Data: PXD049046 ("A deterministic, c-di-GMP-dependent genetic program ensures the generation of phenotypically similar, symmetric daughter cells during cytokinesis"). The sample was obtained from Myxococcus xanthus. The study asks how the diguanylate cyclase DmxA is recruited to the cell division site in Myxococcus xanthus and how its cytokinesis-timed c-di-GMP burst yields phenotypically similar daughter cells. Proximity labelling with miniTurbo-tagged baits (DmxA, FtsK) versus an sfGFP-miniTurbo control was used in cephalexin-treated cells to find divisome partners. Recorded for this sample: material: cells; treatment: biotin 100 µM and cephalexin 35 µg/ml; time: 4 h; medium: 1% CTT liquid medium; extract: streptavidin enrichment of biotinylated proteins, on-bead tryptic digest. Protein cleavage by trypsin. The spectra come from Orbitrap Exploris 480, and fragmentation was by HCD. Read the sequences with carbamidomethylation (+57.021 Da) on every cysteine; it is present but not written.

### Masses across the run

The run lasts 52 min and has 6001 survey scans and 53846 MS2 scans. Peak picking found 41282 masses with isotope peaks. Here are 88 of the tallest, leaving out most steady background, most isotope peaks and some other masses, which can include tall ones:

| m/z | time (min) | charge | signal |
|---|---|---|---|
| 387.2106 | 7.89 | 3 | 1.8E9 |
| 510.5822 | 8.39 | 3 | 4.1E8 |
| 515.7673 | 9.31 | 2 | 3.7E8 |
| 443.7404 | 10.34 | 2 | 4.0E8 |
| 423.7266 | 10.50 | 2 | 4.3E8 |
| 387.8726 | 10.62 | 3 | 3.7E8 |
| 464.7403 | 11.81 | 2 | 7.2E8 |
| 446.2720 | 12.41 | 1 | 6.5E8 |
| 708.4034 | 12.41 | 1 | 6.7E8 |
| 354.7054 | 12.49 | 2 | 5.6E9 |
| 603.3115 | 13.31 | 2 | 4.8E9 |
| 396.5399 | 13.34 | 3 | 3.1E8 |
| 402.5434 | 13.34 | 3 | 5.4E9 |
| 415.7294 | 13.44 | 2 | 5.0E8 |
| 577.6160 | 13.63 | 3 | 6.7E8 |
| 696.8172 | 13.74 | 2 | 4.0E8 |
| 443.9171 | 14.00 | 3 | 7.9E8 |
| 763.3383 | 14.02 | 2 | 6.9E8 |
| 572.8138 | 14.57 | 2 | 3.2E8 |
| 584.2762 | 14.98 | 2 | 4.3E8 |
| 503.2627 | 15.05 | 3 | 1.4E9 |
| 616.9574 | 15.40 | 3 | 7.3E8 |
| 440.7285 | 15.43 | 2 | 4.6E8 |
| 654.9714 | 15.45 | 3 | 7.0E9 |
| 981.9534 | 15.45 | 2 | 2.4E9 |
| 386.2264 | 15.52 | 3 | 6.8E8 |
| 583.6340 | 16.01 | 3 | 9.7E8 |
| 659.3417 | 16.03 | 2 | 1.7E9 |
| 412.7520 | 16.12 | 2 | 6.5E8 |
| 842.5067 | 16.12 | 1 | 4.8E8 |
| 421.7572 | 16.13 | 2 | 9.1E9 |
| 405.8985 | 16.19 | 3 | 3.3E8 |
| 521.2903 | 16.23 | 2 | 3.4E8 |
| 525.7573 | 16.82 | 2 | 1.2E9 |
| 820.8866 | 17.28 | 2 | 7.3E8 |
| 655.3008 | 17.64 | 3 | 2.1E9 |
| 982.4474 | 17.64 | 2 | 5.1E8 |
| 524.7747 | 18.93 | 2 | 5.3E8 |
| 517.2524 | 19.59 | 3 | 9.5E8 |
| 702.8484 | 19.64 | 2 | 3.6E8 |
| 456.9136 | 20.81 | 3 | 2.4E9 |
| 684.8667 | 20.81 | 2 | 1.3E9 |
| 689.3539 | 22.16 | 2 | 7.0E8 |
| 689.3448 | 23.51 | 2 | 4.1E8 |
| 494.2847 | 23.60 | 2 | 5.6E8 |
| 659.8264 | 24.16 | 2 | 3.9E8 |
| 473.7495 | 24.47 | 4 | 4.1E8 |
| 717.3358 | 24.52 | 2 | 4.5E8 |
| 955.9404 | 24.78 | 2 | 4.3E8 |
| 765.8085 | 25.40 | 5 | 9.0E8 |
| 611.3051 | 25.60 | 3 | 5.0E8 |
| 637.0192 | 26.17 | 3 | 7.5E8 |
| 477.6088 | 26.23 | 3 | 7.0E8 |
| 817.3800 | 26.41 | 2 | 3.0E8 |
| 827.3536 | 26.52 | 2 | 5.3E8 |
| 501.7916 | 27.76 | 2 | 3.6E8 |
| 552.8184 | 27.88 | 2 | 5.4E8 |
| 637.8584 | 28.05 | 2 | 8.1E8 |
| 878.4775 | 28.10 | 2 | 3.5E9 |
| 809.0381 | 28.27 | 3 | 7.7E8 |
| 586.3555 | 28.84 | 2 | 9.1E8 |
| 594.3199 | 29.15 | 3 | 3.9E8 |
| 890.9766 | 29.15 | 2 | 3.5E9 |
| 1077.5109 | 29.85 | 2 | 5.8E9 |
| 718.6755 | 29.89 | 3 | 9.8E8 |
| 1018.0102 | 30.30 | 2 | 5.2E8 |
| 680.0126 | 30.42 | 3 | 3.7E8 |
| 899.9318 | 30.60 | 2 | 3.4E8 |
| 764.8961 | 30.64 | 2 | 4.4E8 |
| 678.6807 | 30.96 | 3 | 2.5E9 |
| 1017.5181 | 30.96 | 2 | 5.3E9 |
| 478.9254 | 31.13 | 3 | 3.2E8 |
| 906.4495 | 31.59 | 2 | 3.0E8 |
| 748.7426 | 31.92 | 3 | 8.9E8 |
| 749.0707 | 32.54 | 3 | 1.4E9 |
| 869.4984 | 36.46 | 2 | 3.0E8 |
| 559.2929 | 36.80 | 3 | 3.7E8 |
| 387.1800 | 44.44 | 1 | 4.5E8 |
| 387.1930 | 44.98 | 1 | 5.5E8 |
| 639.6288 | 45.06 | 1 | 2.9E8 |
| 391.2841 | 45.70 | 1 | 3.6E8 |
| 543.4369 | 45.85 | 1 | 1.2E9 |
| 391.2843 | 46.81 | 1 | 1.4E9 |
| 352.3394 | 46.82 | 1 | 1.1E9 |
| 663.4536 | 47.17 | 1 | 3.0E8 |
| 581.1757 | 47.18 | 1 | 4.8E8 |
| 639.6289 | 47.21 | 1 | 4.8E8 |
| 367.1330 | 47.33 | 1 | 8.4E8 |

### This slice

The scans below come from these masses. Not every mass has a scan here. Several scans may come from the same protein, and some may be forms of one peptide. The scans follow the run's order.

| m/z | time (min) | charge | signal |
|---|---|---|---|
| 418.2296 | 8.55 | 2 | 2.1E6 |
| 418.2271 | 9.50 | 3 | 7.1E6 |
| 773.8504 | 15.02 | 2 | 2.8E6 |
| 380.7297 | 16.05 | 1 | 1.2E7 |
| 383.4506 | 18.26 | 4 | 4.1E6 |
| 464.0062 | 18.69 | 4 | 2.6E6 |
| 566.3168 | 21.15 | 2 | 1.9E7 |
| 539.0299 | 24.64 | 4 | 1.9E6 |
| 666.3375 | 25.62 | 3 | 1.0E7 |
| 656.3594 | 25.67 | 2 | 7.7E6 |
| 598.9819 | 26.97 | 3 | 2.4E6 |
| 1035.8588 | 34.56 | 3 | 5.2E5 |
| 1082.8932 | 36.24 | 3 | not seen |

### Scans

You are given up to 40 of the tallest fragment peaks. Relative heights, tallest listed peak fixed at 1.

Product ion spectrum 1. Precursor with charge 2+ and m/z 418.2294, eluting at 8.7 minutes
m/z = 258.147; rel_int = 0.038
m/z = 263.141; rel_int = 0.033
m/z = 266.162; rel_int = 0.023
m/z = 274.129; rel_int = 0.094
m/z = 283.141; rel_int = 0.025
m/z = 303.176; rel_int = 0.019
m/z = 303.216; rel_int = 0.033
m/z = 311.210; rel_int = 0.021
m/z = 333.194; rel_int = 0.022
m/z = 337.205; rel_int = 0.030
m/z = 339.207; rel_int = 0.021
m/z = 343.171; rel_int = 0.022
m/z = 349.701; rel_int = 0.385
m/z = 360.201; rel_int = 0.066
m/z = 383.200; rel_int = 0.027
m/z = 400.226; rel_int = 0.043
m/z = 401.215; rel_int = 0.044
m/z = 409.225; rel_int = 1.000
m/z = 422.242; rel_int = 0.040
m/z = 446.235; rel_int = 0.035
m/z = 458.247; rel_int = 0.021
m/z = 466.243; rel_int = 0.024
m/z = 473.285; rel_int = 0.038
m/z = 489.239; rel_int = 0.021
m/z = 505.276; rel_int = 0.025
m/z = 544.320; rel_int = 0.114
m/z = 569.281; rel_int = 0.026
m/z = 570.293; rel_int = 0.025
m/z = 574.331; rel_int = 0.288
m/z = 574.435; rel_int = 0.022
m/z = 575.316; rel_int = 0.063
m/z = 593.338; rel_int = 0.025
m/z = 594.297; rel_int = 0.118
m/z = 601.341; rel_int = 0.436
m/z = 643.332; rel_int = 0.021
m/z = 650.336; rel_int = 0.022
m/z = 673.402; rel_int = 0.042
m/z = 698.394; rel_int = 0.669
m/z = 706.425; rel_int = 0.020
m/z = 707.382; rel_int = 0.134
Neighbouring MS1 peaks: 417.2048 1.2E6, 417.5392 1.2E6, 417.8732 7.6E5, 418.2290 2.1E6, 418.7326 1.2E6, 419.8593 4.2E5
Fragment matches:
274.13	b3-H2O
303.18	y2
343.17	y3-NH3
349.70	y7++
360.20	y3
409.23	precursor-H2O++
458.25	b5-H2O
473.29	y4
544.32	y5
601.34	y6
643.33	b7-H2O
698.39	y7
Rank 1: HPGAIGQR
Chance of being right: 0.99
Protein: Large ribosomal subunit protein uL3 (rplC, Q1D706)

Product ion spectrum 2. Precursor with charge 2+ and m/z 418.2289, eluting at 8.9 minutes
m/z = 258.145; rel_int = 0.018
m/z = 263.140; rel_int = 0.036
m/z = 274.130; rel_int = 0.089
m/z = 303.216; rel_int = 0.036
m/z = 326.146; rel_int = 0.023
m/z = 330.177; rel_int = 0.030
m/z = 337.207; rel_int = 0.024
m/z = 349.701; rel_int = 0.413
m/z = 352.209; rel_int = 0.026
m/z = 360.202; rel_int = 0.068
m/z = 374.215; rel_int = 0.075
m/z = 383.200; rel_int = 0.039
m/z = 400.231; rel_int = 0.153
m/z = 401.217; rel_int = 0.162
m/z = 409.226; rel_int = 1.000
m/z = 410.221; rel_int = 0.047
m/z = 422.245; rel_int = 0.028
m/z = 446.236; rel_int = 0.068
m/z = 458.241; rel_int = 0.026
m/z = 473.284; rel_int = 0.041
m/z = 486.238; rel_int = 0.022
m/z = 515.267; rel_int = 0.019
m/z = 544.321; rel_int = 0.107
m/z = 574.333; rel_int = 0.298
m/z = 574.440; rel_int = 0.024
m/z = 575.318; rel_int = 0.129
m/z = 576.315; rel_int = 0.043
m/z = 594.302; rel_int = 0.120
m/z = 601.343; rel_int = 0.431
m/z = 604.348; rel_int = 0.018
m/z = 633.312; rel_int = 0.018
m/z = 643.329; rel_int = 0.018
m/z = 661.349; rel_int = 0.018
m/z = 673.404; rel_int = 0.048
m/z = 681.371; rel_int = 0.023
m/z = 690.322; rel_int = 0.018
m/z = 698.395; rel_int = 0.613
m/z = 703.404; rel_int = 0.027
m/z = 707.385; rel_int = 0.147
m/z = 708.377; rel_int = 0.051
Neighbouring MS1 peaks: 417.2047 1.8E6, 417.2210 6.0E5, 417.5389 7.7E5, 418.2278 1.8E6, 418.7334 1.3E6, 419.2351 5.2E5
Same precursor as scan 1 and at about the same time. Recurring here: scan 1's y3, y4, y5, y6, y7 and y7++.
Fragment matches:
274.13	b3-H2O
349.70	y7++
360.20	y3
409.23	precursor-H2O++
473.28	y4
544.32	y5
601.34	y6
643.33	b7-H2O
661.35	b7
681.37	y7-NH3
698.40	y7
Rank 1: HPGAIGQR
Chance of being right: 0.99
Protein: Large ribosomal subunit protein uL3 (rplC, Q1D706)

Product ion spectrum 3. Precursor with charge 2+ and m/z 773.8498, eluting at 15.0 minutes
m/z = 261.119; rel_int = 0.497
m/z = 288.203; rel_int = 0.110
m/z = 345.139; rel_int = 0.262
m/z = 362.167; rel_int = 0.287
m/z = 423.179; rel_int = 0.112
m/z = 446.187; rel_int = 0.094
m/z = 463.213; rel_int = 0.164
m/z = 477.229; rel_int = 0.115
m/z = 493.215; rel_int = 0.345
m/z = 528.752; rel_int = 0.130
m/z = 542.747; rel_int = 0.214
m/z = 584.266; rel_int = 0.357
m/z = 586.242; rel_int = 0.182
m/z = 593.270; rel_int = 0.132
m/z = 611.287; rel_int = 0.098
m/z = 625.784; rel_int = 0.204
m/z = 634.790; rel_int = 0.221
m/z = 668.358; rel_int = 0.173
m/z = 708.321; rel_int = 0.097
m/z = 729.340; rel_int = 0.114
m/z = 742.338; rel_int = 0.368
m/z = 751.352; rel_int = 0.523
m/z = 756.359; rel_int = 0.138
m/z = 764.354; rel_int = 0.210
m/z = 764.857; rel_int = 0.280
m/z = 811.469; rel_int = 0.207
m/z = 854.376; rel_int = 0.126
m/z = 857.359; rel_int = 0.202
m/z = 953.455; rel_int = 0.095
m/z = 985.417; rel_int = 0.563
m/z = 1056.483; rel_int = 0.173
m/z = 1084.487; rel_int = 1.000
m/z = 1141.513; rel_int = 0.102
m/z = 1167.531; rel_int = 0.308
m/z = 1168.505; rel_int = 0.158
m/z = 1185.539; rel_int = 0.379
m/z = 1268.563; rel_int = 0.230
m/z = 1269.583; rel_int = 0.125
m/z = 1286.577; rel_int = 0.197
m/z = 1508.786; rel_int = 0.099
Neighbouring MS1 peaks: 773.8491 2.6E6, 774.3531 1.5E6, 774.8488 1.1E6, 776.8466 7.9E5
Fragment matches:
261.12	y2
345.14	y3-NH3
362.17	y3
423.18	b4
446.19	y4-NH3
463.21	y4
493.22	b9++
542.75	b10++
584.27	b11-H2O++
586.24	b5
593.27	b11++
634.79	b12-H2O++
742.34	b7
857.36	b8
985.42	b9
1084.49	b10
1167.53	b11-H2O
1168.51	b11-NH3
1185.54	b11
1268.56	b12-H2O
1286.58	b12
Rank 1: MPGHYGVDQVTTQN
Chance of being right: 0.99
Protein: Large ribosomal subunit protein uL3 (rplC, Q1D706)

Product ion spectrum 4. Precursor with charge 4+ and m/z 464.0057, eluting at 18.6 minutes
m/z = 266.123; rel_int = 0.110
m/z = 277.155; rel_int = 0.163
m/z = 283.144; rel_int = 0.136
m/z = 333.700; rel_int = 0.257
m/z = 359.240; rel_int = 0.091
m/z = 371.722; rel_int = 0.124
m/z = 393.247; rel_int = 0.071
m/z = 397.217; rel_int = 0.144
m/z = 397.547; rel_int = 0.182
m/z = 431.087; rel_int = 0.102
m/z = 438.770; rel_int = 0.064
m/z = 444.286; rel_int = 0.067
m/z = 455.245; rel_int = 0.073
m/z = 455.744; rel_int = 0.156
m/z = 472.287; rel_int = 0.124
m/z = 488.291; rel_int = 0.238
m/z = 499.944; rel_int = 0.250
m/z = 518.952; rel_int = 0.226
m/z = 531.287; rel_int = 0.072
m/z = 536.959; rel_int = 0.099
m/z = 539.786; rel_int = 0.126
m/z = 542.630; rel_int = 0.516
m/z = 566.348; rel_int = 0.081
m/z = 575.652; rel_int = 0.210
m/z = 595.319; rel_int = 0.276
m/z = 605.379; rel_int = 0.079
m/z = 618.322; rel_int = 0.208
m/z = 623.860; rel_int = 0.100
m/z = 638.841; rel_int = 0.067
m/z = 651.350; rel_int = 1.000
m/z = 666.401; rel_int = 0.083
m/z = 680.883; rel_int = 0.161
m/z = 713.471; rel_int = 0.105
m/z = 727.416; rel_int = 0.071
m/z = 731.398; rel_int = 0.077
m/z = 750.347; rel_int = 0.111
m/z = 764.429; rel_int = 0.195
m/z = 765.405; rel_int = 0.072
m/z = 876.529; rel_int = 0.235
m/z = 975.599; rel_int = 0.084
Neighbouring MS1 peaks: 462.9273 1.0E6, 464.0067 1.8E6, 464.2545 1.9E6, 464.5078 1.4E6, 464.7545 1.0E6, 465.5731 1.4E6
Fragment matches:
266.12	int AGH
438.77	y7++
444.29	y4
499.94	y13+++
518.95	y14+++
542.63	y15+++
566.35	y10++
575.65	y16+++
623.86	y11++
680.88	y12++
713.47	y6
876.53	y7
975.60	y8
Rank 1: GAVAGHNDGVVYIRPSIK
Chance of being right: 0.99
Protein: Large ribosomal subunit protein uL3 (rplC, Q1D706) (or a close relative)

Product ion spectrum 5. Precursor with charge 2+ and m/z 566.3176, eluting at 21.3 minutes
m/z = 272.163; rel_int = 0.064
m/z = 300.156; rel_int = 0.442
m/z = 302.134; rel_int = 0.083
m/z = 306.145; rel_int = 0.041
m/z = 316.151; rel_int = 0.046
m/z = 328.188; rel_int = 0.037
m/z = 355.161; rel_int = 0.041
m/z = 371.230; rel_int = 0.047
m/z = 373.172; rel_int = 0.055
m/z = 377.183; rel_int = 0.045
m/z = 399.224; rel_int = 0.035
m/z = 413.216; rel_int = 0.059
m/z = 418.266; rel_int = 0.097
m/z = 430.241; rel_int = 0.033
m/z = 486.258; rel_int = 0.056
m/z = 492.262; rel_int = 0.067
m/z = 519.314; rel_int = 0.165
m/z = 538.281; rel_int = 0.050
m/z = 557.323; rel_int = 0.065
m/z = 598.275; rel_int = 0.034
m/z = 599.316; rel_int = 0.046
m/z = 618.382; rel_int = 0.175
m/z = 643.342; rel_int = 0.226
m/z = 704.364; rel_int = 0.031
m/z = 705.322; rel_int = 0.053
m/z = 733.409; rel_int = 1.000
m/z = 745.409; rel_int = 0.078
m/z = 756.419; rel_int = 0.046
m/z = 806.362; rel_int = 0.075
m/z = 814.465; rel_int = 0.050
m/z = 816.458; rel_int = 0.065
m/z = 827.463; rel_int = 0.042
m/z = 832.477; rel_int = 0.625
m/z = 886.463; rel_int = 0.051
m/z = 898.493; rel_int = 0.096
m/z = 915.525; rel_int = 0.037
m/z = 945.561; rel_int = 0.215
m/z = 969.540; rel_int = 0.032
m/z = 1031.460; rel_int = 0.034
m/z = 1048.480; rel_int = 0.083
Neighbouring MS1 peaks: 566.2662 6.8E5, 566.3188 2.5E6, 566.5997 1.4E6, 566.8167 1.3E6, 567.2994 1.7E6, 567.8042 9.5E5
Fragment matches:
272.16	a3
300.16	b3
316.15	int DVT
328.19	int LVD
371.23	a4
373.17	int DVTG
399.22	b4
418.27	y4
519.31	y5
618.38	y6
733.41	y7
814.47	y8-H2O
832.48	y8
945.56	y9
Rank 1: GELVDVTGITK
Chance of being right: 0.99
Protein: Large ribosomal subunit protein uL3 (rplC, Q1D706)

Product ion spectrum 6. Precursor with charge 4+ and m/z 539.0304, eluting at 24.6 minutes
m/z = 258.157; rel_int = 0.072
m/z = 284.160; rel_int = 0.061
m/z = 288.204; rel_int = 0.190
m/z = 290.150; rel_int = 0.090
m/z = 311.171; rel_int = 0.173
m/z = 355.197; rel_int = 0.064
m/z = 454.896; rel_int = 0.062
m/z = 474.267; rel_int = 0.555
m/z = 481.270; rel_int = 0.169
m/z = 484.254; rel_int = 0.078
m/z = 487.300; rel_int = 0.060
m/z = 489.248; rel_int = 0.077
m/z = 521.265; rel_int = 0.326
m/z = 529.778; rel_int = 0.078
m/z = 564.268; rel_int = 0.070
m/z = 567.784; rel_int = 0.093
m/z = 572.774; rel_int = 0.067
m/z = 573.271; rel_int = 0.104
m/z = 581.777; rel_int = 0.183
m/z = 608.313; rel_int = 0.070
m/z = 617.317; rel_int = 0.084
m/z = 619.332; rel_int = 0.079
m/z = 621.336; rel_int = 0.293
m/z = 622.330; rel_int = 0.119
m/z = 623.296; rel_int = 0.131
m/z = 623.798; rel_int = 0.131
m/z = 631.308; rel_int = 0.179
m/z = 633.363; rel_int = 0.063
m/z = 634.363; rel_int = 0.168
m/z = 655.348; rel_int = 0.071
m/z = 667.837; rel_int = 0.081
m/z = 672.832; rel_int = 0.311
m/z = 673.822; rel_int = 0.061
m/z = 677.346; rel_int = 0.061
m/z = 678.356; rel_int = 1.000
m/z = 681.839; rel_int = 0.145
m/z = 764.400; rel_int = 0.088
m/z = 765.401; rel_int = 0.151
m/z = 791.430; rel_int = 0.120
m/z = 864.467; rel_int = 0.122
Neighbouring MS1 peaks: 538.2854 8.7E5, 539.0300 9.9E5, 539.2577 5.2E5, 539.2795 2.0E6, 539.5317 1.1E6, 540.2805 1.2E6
Fragment matches:
258.16	b2
288.20	y2
311.17	y5++
355.20	int PEK
454.90	b12+++
474.27	y4
484.25	b4
572.77	b10-H2O++
573.27	b10-NH3++
581.78	b10++
621.34	y5
631.31	b11++
672.83	b12-H2O++
678.36	y6
681.84	b12++
791.43	y7
Rank 1: RTPEKDNYSAVTIGFGEIR
Chance of being right: 0.99
Protein: Large ribosomal subunit protein uL3 (rplC, Q1D706)

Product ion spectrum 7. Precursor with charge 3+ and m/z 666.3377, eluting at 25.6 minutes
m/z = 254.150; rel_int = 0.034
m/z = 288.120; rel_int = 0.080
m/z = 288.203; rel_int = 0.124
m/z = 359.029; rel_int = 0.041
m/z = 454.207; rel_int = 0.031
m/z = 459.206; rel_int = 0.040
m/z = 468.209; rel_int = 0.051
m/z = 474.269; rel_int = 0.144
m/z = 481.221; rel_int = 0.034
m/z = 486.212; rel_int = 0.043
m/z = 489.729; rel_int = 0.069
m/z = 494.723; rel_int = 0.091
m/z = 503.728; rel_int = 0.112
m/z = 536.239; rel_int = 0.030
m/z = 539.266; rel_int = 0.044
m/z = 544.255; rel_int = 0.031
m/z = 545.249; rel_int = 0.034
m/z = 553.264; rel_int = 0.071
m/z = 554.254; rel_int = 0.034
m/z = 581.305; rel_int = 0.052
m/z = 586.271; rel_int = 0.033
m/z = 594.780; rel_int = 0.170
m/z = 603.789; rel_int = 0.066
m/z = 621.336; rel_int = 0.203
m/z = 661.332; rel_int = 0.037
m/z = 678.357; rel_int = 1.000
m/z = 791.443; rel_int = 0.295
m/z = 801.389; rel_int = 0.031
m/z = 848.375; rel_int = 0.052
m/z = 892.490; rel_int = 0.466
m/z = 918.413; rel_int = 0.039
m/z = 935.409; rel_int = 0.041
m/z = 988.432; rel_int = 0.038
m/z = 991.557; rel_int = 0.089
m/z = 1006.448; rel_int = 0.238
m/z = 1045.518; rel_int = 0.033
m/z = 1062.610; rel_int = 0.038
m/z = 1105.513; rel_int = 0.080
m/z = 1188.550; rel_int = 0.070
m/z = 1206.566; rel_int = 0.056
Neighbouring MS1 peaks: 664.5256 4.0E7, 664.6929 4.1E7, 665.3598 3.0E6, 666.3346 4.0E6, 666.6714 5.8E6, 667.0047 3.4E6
Against scan 6, the neutral mass is about 156.10 Da lighter. The peaks in common include that scan's y2, y4, y5, y6 and y7. Shifted by that mass, divided by the ion's charge: that scan's b10++ to 503.73 (b9++ here), b11++ to 553.26 (b10++ here), b12++ to 603.79 (b11++ here).
Fragment matches:
288.20	y2
459.21	b8-H2O++
468.21	b8++
474.27	y4
494.72	b9-H2O++
503.73	b9++
544.26	b10-H2O++
553.26	b10++
594.78	b11-H2O++
603.79	b11++
621.34	y5
661.33	y6-NH3
678.36	y6
791.44	y7
848.38	b7
892.49	y8
935.41	b8
988.43	b9-H2O
991.56	y9
1006.45	b9
1105.51	b10
1188.55	b11-H2O
1206.57	b11
Rank 1: TPEKDNYSAVTIGFGEIR
Chance of being right: 0.99
Protein: Large ribosomal subunit protein uL3 (rplC, Q1D706)

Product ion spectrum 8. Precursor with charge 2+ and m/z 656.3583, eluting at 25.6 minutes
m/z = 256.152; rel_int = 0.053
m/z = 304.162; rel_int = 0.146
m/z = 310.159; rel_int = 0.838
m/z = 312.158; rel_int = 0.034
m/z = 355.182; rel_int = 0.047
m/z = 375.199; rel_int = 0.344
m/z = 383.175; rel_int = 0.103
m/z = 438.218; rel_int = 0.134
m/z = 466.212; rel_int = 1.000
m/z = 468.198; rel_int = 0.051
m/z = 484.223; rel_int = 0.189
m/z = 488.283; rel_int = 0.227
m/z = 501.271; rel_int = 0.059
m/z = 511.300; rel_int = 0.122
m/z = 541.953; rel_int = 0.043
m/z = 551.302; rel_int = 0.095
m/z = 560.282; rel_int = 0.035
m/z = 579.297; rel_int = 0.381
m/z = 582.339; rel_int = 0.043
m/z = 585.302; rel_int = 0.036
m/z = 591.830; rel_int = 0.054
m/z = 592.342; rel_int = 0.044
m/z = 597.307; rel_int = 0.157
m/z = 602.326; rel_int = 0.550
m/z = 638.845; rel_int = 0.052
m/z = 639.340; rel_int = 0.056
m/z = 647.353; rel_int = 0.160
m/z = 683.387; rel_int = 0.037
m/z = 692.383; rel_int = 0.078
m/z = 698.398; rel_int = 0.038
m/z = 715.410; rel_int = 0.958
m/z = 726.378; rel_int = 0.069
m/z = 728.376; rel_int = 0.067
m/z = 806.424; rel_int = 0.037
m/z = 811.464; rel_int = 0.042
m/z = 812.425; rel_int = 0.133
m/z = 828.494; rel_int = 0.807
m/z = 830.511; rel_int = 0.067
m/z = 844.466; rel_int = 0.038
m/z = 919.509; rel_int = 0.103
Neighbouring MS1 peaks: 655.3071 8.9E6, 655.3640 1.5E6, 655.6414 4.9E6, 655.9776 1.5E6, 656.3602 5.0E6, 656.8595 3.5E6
Fragment matches:
304.16	y2
375.20	y3
466.21	b2-H2O
484.22	b2
488.28	y4
579.30	b3-H2O
585.30	y5-NH3
597.31	b3
602.33	y5
647.35	precursor-H2O++
692.38	b4-H2O
715.41	y6
806.42	b5-H2O
811.46	y7-NH3
828.49	y7
919.51	b6-H2O
Rank 1: EK(bio)ILNLAER
Chance of being right: 0.90
Protein: Large ribosomal subunit protein uL3 (rplC, Q1D706)

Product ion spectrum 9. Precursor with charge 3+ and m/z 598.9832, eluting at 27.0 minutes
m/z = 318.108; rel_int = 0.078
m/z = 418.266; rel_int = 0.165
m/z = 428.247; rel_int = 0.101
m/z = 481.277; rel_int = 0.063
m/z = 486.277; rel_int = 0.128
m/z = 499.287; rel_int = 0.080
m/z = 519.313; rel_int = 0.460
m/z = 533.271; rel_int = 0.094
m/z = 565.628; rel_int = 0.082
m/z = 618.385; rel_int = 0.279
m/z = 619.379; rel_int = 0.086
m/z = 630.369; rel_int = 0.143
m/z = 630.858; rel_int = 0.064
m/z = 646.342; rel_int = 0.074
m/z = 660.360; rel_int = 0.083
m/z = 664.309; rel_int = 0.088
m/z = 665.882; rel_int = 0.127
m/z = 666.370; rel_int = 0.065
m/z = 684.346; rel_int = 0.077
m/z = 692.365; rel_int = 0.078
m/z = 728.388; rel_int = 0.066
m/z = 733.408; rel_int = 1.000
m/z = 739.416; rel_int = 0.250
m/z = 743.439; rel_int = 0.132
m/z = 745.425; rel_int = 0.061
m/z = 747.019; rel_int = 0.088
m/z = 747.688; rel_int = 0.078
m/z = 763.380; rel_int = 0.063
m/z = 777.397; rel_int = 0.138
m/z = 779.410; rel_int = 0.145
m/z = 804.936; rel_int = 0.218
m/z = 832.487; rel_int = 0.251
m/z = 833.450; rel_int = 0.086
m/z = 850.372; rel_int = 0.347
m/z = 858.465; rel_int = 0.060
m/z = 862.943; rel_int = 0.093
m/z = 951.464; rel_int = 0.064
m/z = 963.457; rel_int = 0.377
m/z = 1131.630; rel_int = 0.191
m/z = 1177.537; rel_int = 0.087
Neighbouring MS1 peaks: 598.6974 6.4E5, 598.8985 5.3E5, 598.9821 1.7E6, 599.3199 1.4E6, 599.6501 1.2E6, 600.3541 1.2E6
Compared with scan 5, this peptide measures about 663.31 Da heavier. Recurring here: scan 5's y4, y5, y6, y7 and y8. Moved by the same mass: scan 5's b3 to 963.46 (b9 here).
Fragment matches:
318.11	b3
418.27	y4
428.25	int KGEL
519.31	y5
618.39	y6
630.37	y12++
664.31	b6
665.88	y13++
733.41	y7
739.42	y14++
804.94	y15++
832.49	y8
850.37	b8
963.46	b9
1131.63	y11
1177.54	b11
Rank 1: ADMFAKGELVDVTGITK
Chance of being right: 0.99
Protein: Large ribosomal subunit protein uL3 (rplC, Q1D706)

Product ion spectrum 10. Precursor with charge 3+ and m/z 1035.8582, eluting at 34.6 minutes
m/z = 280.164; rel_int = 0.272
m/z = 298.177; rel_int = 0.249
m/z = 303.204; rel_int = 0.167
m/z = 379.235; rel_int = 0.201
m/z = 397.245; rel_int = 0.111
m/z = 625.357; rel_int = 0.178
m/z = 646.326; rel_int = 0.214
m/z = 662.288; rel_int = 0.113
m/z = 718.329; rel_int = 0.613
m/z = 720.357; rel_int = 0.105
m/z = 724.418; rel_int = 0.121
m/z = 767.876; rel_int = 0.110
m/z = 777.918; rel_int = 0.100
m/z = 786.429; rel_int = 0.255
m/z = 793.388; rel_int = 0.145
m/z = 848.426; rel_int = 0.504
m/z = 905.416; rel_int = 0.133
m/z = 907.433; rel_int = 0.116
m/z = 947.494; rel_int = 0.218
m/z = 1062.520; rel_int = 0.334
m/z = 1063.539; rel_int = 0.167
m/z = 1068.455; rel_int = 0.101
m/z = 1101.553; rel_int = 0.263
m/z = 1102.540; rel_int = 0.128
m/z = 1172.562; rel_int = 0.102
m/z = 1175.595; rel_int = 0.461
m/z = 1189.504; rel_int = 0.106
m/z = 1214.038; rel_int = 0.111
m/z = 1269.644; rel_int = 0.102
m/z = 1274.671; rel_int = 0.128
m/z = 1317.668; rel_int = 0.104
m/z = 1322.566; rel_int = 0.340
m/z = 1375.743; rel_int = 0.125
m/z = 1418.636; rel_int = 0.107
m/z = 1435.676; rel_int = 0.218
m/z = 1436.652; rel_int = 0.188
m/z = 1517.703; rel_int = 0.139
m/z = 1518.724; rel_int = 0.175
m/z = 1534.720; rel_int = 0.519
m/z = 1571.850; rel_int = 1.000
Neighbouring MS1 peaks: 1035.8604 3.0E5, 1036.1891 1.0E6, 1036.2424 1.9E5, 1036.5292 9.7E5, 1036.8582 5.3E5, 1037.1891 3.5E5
Fragment matches:
280.16	int PVT-H2O
298.18	int PVT
303.20	y3
397.25	int VPVT
625.36	int PVTVID
646.33	b6
777.92	y15-NH3++
786.43	y15++
793.39	b7
848.43	y8
907.43	b8
947.49	y9
1062.52	y10
1175.60	y11
1274.67	y12
1322.57	b12
1375.74	y13
1418.64	b13-NH3
1435.68	b13
1517.70	b14-NH3
1534.72	b14
1571.85	y15
Rank 1: IGM(ox)TQVFNDEGNLVPVTVIDVGTCQVVGK
Chance of being right: 0.90
Protein: Large ribosomal subunit protein uL3 (rplC, Q1D706)

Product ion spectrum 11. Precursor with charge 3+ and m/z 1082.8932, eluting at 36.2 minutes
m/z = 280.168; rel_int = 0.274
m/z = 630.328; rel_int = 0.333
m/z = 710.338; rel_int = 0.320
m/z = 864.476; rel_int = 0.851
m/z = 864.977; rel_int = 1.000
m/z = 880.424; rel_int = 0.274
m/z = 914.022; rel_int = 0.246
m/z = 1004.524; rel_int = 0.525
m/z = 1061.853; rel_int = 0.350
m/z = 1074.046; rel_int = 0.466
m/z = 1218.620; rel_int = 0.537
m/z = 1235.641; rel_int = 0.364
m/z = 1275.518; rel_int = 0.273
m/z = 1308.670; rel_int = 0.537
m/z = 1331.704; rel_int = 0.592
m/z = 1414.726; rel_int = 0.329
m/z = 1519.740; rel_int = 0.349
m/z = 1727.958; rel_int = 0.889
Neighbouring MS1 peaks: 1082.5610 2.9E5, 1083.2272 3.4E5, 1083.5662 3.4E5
Fragment matches:
630.33	b6
864.48	y16++
864.98	y16++ isotope
914.02	y17++
1004.52	y9
1218.62	y11
1308.67	y24++
1331.70	y12
1727.96	y16
Rank 1: IGMTQVFNDEGNLVPVTVIDVGTCQVVGKR via the M+1 peak
Chance of being right: 0.60
Runners-up: none of these (0.40)
Protein: Large ribosomal subunit protein uL3 (rplC, Q1D706), if the peptide is right

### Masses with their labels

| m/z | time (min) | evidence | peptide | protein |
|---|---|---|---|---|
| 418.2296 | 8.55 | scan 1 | HPGAIGQR | rplC |
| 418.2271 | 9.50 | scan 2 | HPGAIGQR | rplC |
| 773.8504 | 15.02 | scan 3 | MPGHYGVDQVTTQN | rplC |
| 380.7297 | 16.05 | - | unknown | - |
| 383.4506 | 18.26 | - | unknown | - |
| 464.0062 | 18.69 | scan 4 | GAVAGHNDGVVYIRPSIK | rplC (or a close relative) |
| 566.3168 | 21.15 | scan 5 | GELVDVTGITK | rplC |
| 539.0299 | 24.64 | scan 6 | RTPEKDNYSAVTIGFGEIR | rplC |
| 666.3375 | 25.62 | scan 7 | TPEKDNYSAVTIGFGEIR | rplC |
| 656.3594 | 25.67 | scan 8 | EK(bio)ILNLAER | rplC |
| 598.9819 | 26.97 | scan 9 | ADMFAKGELVDVTGITK | rplC |
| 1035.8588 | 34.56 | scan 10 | IGM(ox)TQVFNDEGNLVPVTVIDVGTCQVVGK | rplC |
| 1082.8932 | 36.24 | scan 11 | IGMTQVFNDEGNLVPVTVIDVGTCQVVGKR via the M+1 peak (uncertain) | rplC, if the peptide is right |

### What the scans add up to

- Scans 1, 2, 3, 4, 5, 6, 7, 8, 9 and 10: 9 peptides of Large ribosomal subunit protein uL3 (rplC, Q1D706). These scans cover residues 9-65, 100-116, 145-152, 164-177 and 194-211 of its 224 residues. 1 of the peptides could also come from a close relative. Scan 11 may belong here too.